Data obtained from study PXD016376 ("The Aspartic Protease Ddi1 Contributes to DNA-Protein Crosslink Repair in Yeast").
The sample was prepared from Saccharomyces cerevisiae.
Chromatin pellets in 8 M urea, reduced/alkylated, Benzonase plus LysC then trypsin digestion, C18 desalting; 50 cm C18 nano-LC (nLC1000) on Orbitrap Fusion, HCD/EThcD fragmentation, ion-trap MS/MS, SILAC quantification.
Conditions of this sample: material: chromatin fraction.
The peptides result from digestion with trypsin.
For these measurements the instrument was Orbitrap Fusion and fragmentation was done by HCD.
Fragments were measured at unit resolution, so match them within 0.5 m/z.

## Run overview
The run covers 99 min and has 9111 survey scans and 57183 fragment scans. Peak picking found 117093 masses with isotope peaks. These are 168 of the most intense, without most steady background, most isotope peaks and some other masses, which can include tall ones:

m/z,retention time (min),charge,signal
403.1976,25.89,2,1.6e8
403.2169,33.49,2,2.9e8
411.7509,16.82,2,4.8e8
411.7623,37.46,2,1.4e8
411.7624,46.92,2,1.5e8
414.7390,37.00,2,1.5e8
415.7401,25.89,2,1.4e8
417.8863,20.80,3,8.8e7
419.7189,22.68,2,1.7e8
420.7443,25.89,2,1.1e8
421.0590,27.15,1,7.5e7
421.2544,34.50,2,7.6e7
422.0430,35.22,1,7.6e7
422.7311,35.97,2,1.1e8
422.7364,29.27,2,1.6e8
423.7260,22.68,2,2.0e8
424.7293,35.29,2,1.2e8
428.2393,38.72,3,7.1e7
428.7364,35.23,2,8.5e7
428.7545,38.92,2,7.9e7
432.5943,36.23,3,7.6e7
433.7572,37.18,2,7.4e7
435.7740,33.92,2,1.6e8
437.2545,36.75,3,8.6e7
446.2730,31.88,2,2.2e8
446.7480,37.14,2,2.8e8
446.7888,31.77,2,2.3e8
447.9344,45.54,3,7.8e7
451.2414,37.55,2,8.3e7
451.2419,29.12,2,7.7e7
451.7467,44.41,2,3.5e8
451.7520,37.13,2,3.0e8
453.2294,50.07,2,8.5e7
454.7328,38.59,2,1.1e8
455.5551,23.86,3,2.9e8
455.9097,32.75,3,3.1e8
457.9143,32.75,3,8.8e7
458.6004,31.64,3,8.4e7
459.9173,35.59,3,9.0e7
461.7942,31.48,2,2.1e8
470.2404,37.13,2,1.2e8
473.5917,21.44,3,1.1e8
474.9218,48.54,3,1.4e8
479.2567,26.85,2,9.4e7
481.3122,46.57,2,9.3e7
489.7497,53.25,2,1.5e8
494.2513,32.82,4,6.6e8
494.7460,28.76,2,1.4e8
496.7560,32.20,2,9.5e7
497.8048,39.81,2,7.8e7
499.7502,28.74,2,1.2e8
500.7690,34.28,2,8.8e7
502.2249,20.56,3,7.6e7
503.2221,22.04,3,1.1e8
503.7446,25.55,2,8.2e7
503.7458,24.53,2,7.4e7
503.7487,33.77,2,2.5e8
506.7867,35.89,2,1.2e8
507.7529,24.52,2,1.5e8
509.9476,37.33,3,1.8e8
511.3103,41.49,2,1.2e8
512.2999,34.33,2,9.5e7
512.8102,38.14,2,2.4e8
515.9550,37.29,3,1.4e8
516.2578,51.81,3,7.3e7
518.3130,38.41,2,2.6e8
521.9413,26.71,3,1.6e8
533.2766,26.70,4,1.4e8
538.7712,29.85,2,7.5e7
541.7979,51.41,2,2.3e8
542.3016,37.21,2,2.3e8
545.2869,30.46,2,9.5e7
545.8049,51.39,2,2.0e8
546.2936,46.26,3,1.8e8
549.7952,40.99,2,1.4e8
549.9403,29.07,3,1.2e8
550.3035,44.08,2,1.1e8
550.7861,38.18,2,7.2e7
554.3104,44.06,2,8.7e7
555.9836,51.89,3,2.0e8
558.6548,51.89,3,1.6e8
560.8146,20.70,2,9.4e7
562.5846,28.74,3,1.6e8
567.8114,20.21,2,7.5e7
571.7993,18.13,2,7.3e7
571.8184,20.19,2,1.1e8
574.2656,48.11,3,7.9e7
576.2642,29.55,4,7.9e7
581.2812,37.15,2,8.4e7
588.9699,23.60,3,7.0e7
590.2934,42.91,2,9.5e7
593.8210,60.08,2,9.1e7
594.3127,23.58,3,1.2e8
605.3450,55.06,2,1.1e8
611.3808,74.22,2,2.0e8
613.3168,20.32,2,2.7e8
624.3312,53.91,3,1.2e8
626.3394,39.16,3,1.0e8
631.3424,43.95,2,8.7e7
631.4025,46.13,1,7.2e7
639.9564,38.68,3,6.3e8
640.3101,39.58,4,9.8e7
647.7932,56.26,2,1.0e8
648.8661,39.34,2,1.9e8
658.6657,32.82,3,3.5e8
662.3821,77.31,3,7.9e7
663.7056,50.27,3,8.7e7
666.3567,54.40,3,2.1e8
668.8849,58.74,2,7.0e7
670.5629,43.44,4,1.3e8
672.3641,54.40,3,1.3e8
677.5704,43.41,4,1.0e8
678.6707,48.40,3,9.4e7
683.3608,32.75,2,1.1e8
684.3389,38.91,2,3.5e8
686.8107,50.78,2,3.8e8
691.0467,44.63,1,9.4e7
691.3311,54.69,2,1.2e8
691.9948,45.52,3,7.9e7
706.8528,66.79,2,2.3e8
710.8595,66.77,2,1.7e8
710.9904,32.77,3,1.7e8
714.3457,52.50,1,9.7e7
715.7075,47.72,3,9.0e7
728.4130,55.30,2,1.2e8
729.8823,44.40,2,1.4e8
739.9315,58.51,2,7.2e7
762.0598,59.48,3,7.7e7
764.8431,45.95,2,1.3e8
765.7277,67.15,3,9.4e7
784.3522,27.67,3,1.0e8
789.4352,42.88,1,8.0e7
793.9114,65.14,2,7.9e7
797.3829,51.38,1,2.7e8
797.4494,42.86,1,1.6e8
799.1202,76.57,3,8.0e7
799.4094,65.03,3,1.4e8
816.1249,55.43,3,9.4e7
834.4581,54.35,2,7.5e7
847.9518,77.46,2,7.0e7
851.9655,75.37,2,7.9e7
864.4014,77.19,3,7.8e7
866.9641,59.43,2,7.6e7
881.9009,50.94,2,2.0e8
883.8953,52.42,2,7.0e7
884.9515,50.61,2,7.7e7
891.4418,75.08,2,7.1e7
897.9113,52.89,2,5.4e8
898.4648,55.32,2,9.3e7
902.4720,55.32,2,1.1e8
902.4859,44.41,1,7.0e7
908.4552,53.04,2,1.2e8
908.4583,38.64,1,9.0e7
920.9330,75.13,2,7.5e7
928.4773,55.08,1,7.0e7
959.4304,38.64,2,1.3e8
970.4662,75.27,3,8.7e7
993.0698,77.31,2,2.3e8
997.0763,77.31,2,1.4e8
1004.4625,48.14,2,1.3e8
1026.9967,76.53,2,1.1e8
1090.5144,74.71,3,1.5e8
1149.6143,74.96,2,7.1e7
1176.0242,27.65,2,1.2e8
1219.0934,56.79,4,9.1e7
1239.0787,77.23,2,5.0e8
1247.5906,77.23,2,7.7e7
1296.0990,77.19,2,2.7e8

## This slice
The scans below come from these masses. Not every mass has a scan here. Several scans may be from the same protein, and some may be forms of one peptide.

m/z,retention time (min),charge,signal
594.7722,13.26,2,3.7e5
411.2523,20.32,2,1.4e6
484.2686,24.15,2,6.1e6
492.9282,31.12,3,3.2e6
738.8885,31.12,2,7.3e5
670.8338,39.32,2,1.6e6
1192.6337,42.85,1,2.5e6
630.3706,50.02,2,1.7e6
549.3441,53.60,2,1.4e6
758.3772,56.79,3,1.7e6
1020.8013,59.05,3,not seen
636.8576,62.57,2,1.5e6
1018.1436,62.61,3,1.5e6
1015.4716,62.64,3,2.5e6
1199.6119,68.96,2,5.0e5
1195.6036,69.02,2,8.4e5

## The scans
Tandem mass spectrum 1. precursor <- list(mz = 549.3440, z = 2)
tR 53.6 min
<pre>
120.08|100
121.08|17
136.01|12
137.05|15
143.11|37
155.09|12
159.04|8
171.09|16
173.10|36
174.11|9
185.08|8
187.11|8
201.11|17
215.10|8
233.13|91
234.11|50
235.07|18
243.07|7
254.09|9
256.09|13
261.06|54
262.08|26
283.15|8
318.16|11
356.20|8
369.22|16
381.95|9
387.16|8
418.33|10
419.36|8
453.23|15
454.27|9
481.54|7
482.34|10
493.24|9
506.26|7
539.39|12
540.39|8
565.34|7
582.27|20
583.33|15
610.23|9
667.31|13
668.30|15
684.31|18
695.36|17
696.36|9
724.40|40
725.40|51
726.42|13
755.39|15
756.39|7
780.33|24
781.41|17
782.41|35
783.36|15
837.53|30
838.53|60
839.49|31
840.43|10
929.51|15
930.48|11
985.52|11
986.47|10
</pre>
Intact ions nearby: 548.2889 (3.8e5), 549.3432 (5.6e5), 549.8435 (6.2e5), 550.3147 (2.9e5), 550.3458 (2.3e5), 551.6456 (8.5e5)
Peaks accounted for: 155.09 = y1, 256.09 = y2, 369.22 = y3, 482.34 = y4, 539.39 = y5, 667.31 = y6, 724.40 = y7, 837.53 = y8, 261.06 = b2, 137.05 = y1-H2O, 243.07 = b2-H2O, 356.20 = b3-H2O, 233.13 = a2, 120.08 = F immonium
Interpretation: LFLGQGLITK(+8)
Match confidence: very strong
Alternative assignments: none found
Source protein: Reticulon-like protein 1 (RTN1, Q04947)

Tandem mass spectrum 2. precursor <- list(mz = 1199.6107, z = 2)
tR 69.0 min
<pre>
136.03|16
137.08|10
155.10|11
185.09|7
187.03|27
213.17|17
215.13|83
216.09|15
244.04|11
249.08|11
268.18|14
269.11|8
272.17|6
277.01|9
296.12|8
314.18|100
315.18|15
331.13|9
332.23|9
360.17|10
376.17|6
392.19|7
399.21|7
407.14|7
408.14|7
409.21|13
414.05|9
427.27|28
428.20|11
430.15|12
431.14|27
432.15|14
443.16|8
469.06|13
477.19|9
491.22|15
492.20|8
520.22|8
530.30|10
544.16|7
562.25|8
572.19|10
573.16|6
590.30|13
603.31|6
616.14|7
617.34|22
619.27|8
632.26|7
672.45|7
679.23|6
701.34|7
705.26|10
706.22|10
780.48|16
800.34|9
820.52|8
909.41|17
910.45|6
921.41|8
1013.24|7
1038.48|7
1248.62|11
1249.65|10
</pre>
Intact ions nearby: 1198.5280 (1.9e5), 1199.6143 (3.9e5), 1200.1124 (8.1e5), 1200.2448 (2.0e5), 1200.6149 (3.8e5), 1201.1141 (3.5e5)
Peaks accounted for: 155.10 = y1, 268.18 = y2, 431.14 = y3, 530.30 = y4, 617.34 = y5, 780.48 = y6, 909.41 = y7, 1038.48 = y8, 1248.62 = y10, 215.13 = b2, 314.18 = b3, 427.27 = b4, 590.30 = b5, 705.26 = b6, 296.12 = b3-H2O, 409.21 = b4-H2O, 187.03 = a2, 399.21 = a4, 562.25 = a5, 136.03 = Y immonium, 428.20 = b4 M+1, 910.45 = y7 M+1, 1249.65 = y10 M+1
Interpretation: TLVLYDQSTEPLEEYSVYLK(+8)
Match confidence: very strong
Alternative assignments: none found
Source protein: Dolichyl-diphosphooligosaccharide--protein glycosyltransferase subunit WBP1 (WBP1, P33767)

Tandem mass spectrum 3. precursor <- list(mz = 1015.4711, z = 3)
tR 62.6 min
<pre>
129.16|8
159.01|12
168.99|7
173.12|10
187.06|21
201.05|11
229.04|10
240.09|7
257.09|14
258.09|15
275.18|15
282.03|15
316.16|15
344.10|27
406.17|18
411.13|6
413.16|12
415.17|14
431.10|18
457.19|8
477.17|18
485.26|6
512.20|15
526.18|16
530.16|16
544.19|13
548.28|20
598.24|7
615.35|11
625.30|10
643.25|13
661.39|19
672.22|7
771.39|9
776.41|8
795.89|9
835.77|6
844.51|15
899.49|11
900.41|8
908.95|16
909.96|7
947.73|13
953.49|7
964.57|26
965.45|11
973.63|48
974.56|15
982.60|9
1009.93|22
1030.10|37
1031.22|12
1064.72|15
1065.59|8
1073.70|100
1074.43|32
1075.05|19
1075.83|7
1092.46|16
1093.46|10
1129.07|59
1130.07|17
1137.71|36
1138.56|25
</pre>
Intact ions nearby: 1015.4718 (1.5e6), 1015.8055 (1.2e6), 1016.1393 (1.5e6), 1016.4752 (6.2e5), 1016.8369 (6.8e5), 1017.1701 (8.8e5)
Peaks accounted for: 275.18 = y2, 406.17 = y3, 477.17 = y4, 548.28 = y5, 661.39 = y6, 776.41 = y7, 1092.46 = y10, 844.51 = y15²⁺, 908.95 = y16²⁺, 973.63 = y17²⁺, 1030.10 = y18²⁺, 1073.70 = y19²⁺, 1137.71 = y20²⁺, 953.49 = y25³⁺, 982.60 = y26³⁺, 187.06 = b2, 415.17 = b4, 643.25 = b6, 771.39 = b7, 899.49 = b8, 257.09 = y2-H2O, 258.09 = y2-NH3, 168.99 = b2-H2O, 512.20 = b5-H2O, 625.30 = b6-H2O, 159.01 = a2, 530.16 = b5 or y5-H2O, 964.57 = y9 or y17-H2O²⁺, 900.41 = b8 M+1, 1093.46 = y10 M+1
Interpretation: VSLDDLQQSIEEDEDHVQSTDIAAMQK
Match confidence: very strong
Alternative assignments: none found
Source protein: Elongation factor 1-beta (EFB1, P32471)

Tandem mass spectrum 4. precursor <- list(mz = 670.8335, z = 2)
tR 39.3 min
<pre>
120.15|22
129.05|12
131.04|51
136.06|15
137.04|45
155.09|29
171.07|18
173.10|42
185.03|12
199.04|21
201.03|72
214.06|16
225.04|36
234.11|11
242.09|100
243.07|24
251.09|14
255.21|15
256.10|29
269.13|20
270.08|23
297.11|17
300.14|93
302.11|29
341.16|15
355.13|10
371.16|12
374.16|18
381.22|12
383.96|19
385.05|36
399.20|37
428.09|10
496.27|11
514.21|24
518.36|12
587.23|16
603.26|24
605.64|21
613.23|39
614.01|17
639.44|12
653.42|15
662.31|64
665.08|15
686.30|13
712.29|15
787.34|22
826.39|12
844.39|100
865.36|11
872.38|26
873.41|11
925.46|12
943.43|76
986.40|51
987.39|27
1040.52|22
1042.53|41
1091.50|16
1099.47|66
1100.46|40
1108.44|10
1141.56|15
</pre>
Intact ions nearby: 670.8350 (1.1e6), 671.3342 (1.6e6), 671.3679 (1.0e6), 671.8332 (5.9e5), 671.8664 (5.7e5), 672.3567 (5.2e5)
Peaks accounted for: 155.09 = y1, 270.08 = y2, 385.05 = y3, 514.21 = y4, 613.23 = y5, 712.29 = y6, 872.38 = y7, 986.40 = y8, 1099.47 = y9, 242.09 = b2, 355.13 = b3, 137.04 = y1-H2O, 225.04 = b2-NH3, 214.06 = a2, 873.41 = y7 M+1, 987.39 = y8 M+1, 1100.46 = y9 M+1
Interpretation: LQINC(cam)VVEDDK(+8)
Match confidence: very strong
Alternative assignments: none found
Source protein: Elongation factor 1-beta (EFB1, P32471)

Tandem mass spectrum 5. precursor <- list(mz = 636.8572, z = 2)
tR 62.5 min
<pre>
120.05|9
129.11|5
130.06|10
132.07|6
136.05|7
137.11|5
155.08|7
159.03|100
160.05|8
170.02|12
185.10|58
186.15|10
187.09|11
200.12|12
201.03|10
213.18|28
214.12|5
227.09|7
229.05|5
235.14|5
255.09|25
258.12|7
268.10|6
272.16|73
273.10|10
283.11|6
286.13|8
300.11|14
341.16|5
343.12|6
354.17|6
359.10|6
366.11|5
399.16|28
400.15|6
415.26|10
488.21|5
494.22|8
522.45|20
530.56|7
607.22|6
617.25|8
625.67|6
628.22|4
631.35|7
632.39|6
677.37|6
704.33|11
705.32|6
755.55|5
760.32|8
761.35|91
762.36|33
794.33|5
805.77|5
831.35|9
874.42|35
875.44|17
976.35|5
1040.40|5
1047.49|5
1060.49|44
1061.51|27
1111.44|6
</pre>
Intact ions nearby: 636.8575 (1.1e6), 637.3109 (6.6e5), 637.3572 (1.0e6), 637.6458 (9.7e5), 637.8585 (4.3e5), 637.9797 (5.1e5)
Peaks accounted for: 155.08 = y1, 268.10 = y2, 415.26 = y3, 617.25 = y5, 704.33 = y6, 761.35 = y7, 874.42 = y8, 1060.49 = y9, 213.18 = b2, 399.16 = b3, 300.11 = y5-H2O²⁺, 494.22 = b4-H2O, 185.10 = a2, 120.05 = F immonium, 159.03 = W immonium, 400.15 = b3 M+1, 762.36 = y7 M+1, 875.44 = y8 M+1, 1061.51 = y9 M+1
Interpretation: LVWIGSSDFLK(+8)
Match confidence: very strong
Alternative assignments: none found
Source protein: Dolichyl-diphosphooligosaccharide--protein glycosyltransferase subunit WBP1 (WBP1, P33767)

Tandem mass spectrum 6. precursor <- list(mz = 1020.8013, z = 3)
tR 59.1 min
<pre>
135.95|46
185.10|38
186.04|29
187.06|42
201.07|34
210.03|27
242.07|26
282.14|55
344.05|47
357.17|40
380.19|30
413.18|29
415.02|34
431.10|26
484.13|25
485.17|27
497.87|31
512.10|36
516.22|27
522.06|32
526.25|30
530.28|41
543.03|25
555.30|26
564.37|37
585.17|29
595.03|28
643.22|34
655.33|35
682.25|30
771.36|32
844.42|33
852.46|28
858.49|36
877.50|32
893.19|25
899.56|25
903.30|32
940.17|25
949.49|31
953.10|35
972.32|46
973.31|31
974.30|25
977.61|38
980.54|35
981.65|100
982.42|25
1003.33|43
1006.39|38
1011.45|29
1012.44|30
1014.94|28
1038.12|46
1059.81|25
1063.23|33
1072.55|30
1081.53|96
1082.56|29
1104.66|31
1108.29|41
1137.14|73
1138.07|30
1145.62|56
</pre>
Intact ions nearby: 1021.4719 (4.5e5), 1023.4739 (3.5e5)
Against scan 3, the neutral mass is about 15.99 Da heavier. Shared peaks include that scan's b2, b4, b6, b7 and b8. Shifted by that mass, divided by the ion's charge: that scan's y5 to 564.37, y10 to 1108.29, y15²⁺ to 852.46, y17²⁺ to 981.65, y18²⁺ to 1038.12.
Peaks accounted for: 564.37 = y5, 893.19 = y8, 980.54 = y9, 1108.29 = y10, 852.46 = y15²⁺, 981.65 = y17²⁺, 1038.12 = y18²⁺, 1081.53 = y19²⁺, 1145.62 = y20²⁺, 187.06 = b2, 415.02 = b4, 530.28 = b5, 643.22 = b6, 771.36 = b7, 899.56 = b8, 1014.94 = precursor-H2O³⁺
Interpretation: VSLDDLQQSIEEDEDHVQSTDIAAM(ox)QK
Match confidence: very strong
Alternative assignments: none found
Source protein: Elongation factor 1-beta (EFB1, P32471)

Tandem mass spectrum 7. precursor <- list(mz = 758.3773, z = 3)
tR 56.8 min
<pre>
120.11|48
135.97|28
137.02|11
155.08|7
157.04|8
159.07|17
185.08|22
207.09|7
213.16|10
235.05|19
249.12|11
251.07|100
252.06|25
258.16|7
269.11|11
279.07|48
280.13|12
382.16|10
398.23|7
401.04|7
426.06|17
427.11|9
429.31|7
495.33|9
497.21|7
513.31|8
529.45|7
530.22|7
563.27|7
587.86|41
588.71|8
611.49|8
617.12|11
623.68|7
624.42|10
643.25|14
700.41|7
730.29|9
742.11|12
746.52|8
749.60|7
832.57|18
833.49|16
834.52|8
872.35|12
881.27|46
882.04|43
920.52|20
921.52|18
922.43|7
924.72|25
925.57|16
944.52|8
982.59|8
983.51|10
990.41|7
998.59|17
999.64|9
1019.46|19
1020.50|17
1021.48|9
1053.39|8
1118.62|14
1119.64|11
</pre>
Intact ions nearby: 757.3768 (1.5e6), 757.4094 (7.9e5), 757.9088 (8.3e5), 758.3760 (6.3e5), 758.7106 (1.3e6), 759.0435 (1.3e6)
Peaks accounted for: 155.08 = y1, 269.11 = y2, 382.16 = y3, 495.33 = y4, 746.52 = y6, 833.49 = y7, 920.52 = y8, 1019.46 = y9, 1118.62 = y10, 497.21 = y13³⁺, 832.57 = y15²⁺, 881.27 = y16²⁺, 587.86 = y16³⁺, 924.72 = y17²⁺, 279.07 = b2, 426.06 = b3, 513.31 = b4, 251.07 = a2, 398.23 = a3, 120.11 = F immonium, 135.97 = Y immonium, 834.52 = y7 M+1, 1119.64 = y10 M+1
Interpretation: DYFSPSSEELVVSSNHLLNK(+8)
Match confidence: very strong
Alternative assignments: none found
Source protein: Dolichyl-diphosphooligosaccharide--protein glycosyltransferase subunit WBP1 (WBP1, P33767)

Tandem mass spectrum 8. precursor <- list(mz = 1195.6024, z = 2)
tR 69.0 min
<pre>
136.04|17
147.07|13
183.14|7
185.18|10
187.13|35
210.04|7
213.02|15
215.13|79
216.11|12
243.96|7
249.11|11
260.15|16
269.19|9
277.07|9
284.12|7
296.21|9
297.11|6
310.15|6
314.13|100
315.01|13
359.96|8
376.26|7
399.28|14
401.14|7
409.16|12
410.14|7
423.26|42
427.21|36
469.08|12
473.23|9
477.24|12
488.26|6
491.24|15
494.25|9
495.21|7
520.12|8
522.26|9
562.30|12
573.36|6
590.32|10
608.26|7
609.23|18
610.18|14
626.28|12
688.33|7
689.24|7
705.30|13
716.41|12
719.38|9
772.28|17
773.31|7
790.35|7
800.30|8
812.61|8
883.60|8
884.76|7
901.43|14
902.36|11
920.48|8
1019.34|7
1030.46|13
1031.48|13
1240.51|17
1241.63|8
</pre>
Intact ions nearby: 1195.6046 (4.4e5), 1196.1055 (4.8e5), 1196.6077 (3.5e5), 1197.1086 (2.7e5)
Relative to scan 2, this peptide measures about 8.02 Da lighter. Recurring here: that scan's b2, b3, b4, b5 and b6. Moved by the same mass: that scan's y1 to 147.07, y2 to 260.15, y3 to 423.26, y4 to 522.26, y5 to 609.23.
Peaks accounted for: 147.07 = y1, 260.15 = y2, 423.26 = y3, 522.26 = y4, 609.23 = y5, 772.28 = y6, 901.43 = y7, 1030.46 = y8, 1240.51 = y10, 215.13 = b2, 314.13 = b3, 427.21 = b4, 590.32 = b5, 705.30 = b6, 920.48 = b8, 296.21 = b3-H2O, 409.16 = b4-H2O, 573.36 = b5-NH3, 688.33 = b6-NH3, 187.13 = a2, 399.28 = a4, 562.30 = a5, 136.04 = Y immonium, 773.31 = y6 M+1, 1241.63 = y10 M+1
Interpretation: TLVLYDQSTEPLEEYSVYLK
Match confidence: very strong
Alternative assignments: none found
Source protein: Dolichyl-diphosphooligosaccharide--protein glycosyltransferase subunit WBP1 (WBP1, P33767)

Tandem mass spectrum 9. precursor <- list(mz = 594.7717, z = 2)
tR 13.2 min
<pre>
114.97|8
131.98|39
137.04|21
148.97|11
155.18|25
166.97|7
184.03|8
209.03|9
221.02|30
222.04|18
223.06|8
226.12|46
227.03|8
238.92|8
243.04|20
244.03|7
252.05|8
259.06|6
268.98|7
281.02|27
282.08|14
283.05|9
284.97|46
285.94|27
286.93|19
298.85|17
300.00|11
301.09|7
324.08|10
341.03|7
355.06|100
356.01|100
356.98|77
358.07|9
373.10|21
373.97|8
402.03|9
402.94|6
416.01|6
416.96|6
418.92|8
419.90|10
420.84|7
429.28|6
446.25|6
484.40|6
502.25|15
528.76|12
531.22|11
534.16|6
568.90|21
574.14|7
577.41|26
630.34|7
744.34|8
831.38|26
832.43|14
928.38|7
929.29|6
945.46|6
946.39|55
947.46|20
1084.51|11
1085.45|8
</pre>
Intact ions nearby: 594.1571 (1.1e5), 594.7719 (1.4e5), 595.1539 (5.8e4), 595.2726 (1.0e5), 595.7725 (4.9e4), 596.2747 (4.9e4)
Peaks accounted for: 155.18 = y1, 226.12 = y2, 502.25 = y4, 630.34 = y5, 744.34 = y6, 831.38 = y7, 946.39 = y8, 243.04 = b2, 358.07 = b3, 137.04 = y1-H2O, 209.03 = y2-NH3, 355.06 = y3-H2O, 928.38 = y8-H2O, 341.03 = b3-NH3, 945.46 = b8-H2O, 531.22 = a5, 373.10 = y3 or y6²⁺, 832.43 = y7 M+1, 947.46 = y8 M+1
Interpretation: NQDSNQEFAK(+8)
Match confidence: very strong
Alternative assignments: none found
Source protein: Dolichyl-diphosphooligosaccharide--protein glycosyltransferase subunit WBP1 (WBP1, P33767)

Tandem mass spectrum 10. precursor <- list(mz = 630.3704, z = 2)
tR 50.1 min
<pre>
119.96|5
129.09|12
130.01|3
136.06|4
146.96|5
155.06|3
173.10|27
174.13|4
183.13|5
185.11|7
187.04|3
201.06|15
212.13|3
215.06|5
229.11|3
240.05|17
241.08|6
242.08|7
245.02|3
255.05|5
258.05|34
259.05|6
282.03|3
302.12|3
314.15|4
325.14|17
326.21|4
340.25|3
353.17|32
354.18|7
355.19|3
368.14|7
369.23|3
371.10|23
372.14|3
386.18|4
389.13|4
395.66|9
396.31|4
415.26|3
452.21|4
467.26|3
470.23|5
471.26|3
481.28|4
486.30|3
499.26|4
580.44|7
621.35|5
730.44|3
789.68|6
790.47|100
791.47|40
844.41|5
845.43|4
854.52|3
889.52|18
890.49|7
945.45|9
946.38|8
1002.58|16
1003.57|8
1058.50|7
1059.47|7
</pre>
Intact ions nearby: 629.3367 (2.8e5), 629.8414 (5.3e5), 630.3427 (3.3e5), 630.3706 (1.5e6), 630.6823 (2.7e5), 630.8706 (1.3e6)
Peaks accounted for: 185.11 = y1, 353.17 = y3, 467.26 = y4, 580.44 = y5, 790.47 = y7, 395.66 = y7²⁺, 889.52 = y8, 1002.58 = y9, 258.05 = b2, 371.10 = b3, 470.23 = b4, 240.05 = b2-H2O, 452.21 = b4-H2O, 1058.50 = b10-NH3, 621.35 = precursor-H2O²⁺, 372.14 = b3 M+1, 791.47 = y7 M+1, 1003.57 = y9 M+1
Interpretation: EQIVPILNAPR(+10)
Match confidence: very strong
Alternative assignments: none found
Source protein: Dolichyl-diphosphooligosaccharide--protein glycosyltransferase subunit WBP1 (WBP1, P33767)

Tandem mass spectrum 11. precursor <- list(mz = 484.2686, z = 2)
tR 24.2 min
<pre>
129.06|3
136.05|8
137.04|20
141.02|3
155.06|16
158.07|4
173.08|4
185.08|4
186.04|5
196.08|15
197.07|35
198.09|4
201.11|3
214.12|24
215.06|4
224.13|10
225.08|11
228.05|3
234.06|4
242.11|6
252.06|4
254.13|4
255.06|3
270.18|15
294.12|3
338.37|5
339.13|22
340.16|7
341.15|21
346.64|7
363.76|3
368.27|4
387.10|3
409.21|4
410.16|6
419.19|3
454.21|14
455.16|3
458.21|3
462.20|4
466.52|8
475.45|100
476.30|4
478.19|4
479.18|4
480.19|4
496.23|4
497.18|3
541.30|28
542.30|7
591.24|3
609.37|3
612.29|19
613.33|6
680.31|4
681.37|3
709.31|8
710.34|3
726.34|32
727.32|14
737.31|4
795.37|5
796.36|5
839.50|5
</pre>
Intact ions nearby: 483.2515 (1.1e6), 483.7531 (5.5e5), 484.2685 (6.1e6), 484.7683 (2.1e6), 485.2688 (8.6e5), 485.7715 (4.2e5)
Peaks accounted for: 155.06 = y1, 270.18 = y2, 341.15 = y3, 454.21 = y4, 541.30 = y5, 612.29 = y6, 726.34 = y7, 839.50 = y8, 242.11 = b2, 137.04 = y1-H2O, 252.06 = y2-H2O, 709.31 = y7-NH3, 224.13 = b2-H2O, 225.08 = b2-NH3, 339.13 = b3-NH3, 409.21 = b4-H2O, 410.16 = b4-NH3, 496.23 = b5-H2O, 609.37 = b6-H2O, 680.31 = b7-H2O, 795.37 = b8-H2O, 796.36 = b8-NH3, 214.12 = a2, 475.45 = precursor-H2O²⁺, 455.16 = y4 M+1, 542.30 = y5 M+1, 613.33 = y6 M+1, 710.34 = y7-NH3 M+1, 727.32 = y7 M+1
Interpretation: QLNASLADK(+8)
Match confidence: very strong
Alternative assignments: none found
Source protein: Elongation factor 1-beta (EFB1, P32471)

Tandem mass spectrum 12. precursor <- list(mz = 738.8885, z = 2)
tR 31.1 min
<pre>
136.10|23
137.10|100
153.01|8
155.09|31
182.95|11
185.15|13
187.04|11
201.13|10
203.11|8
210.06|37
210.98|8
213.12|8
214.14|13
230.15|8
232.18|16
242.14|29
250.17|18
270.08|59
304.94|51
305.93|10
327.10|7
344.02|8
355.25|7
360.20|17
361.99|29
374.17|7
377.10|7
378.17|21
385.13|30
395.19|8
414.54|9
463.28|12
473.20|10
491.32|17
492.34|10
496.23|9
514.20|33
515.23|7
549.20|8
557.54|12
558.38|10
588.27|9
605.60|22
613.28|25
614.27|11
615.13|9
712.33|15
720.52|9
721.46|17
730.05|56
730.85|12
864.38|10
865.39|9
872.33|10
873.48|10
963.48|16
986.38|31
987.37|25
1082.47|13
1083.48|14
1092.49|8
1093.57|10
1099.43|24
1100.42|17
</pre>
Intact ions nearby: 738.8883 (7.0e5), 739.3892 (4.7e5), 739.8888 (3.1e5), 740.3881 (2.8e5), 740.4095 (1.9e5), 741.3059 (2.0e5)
Against scan 4, the neutral mass is about 136.11 Da heavier. Recurring here: scan 4's y2, y3, y4, y5, y6, y7, y8 and y9. Shifted by that mass: that scan's b2 to 378.17 (b3 here), b3 to 491.32 (b4 here).
Peaks accounted for: 155.09 = y1, 270.08 = y2, 385.13 = y3, 514.20 = y4, 613.28 = y5, 712.33 = y6, 872.33 = y7, 986.38 = y8, 1099.43 = y9, 250.17 = b2, 378.17 = b3, 491.32 = b4, 864.38 = b7, 963.48 = b8, 1092.49 = b9, 137.10 = y1-H2O, 1082.47 = y9-NH3, 232.18 = b2-H2O, 360.20 = b3-H2O, 588.27 = b5-NH3, 374.17 = b6-H2O²⁺, 463.28 = a4, 730.05 = precursor-H2O²⁺, 515.23 = y4 M+1, 987.37 = y8 M+1, 1100.42 = y9 M+1
Interpretation: K(+8)LQINC(cam)VVEDDK(+8)
Match confidence: very strong
Alternative assignments: none found
Source protein: Elongation factor 1-beta (EFB1, P32471)

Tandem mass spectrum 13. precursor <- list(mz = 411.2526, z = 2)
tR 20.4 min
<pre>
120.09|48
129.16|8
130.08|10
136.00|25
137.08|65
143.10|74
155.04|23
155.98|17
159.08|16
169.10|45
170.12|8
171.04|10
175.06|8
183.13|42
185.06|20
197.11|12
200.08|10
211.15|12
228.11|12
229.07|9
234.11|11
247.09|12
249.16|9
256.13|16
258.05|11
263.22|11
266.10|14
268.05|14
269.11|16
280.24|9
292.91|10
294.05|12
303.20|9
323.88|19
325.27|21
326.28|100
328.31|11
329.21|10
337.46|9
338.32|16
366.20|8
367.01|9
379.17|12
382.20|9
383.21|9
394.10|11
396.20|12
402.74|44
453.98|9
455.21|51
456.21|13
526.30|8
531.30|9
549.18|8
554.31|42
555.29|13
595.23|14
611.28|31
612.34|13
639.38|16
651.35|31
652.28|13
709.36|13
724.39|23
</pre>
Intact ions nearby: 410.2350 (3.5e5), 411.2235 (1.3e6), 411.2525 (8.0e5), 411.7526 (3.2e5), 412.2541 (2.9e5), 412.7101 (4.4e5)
Peaks accounted for: 155.04 = y1, 268.05 = y2, 382.20 = y3, 611.28 = y5, 211.15 = b2, 554.31 = b5, 137.08 = y1-H2O, 294.05 = b3-H2O, 183.13 = a2, 555.29 = b5 M+1, 612.34 = y5 M+1
Interpretation: LPTQNLK(+8)
Match confidence: very strong
Alternative assignments: none found
Source protein: Sporulation-specific protein 75 (SPO75, Q07798)

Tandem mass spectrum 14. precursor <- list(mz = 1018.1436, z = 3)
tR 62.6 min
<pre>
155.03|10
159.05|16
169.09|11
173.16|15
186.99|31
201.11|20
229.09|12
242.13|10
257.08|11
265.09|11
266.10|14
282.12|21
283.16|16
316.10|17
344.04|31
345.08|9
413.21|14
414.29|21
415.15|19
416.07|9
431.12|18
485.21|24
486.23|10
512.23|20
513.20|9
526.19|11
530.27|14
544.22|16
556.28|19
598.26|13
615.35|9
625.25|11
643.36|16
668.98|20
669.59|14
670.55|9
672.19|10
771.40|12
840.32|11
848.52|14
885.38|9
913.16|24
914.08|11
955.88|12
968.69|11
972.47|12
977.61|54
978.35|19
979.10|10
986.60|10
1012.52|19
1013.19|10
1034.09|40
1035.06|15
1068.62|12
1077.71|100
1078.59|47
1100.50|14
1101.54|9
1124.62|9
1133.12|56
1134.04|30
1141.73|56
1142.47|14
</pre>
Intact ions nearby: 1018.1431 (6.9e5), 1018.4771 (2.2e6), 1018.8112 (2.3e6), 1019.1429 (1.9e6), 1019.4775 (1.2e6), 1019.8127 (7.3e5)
Relative to scan 3, this peptide measures about 8.02 Da heavier. The peaks in common include that scan's b2, b6 and b7. Moved by the same mass: that scan's y2 to 283.16, y3 to 414.29, y4 to 485.21, y5 to 556.28, y10 to 1100.50.
Peaks accounted for: 155.03 = y1, 283.16 = y2, 414.29 = y3, 485.21 = y4, 556.28 = y5, 885.38 = y8, 972.47 = y9, 1100.50 = y10, 668.98 = y12²⁺, 848.52 = y15²⁺, 913.16 = y16²⁺, 977.61 = y17²⁺, 1034.09 = y18²⁺, 1077.71 = y19²⁺, 1141.73 = y20²⁺, 186.99 = b2, 530.27 = b5, 643.36 = b6, 771.40 = b7, 265.09 = y2-H2O, 266.10 = y2-NH3, 169.09 = b2-H2O, 282.12 = b3-H2O, 512.23 = b5-H2O, 625.25 = b6-H2O, 159.05 = a2, 486.23 = y4 M+1, 513.20 = b5-H2O M+1, 1101.54 = y10 M+1
Interpretation: VSLDDLQQSIEEDEDHVQSTDIAAMQK(+8)
Match confidence: very strong
Alternative assignments: none found
Source protein: Elongation factor 1-beta (EFB1, P32471)

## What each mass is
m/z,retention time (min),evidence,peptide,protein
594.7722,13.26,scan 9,NQDSNQEFAK(+8),WBP1
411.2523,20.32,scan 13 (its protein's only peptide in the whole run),LPTQNLK(+8),SPO75 (rests on one peptide)
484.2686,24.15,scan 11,QLNASLADK(+8),EFB1
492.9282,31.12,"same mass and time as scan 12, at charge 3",K(+8)LQINC(cam)VVEDDK(+8),EFB1
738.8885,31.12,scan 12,K(+8)LQINC(cam)VVEDDK(+8),EFB1
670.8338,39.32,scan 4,LQINC(cam)VVEDDK(+8),EFB1
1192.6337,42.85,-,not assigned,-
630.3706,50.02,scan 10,EQIVPILNAPR(+10),WBP1
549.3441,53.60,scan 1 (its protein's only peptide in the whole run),LFLGQGLITK(+8),RTN1 (rests on one peptide)
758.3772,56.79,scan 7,DYFSPSSEELVVSSNHLLNK(+8),WBP1
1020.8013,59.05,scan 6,VSLDDLQQSIEEDEDHVQSTDIAAM(ox)QK,EFB1
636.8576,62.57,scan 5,LVWIGSSDFLK(+8),WBP1
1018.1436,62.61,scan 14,VSLDDLQQSIEEDEDHVQSTDIAAMQK(+8),EFB1
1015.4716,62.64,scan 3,VSLDDLQQSIEEDEDHVQSTDIAAMQK,EFB1
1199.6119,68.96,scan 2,TLVLYDQSTEPLEEYSVYLK(+8),WBP1
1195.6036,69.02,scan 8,TLVLYDQSTEPLEEYSVYLK,WBP1

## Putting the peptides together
- Scans 2, 5, 7, 8, 9 and 10: 5 peptides of Dolichyl-diphosphooligosaccharide--protein glycosyltransferase subunit WBP1 (WBP1, P33767). These scans cover residues 26-45, 142-161, 186-196, 229-239 and 242-251 of its 430 residues.
- Scans 3, 4, 6, 11, 12 and 14: 4 peptides of Elongation factor 1-beta (EFB1, P32471). These scans cover residues 14-22 and 167-205 of its 206 residues.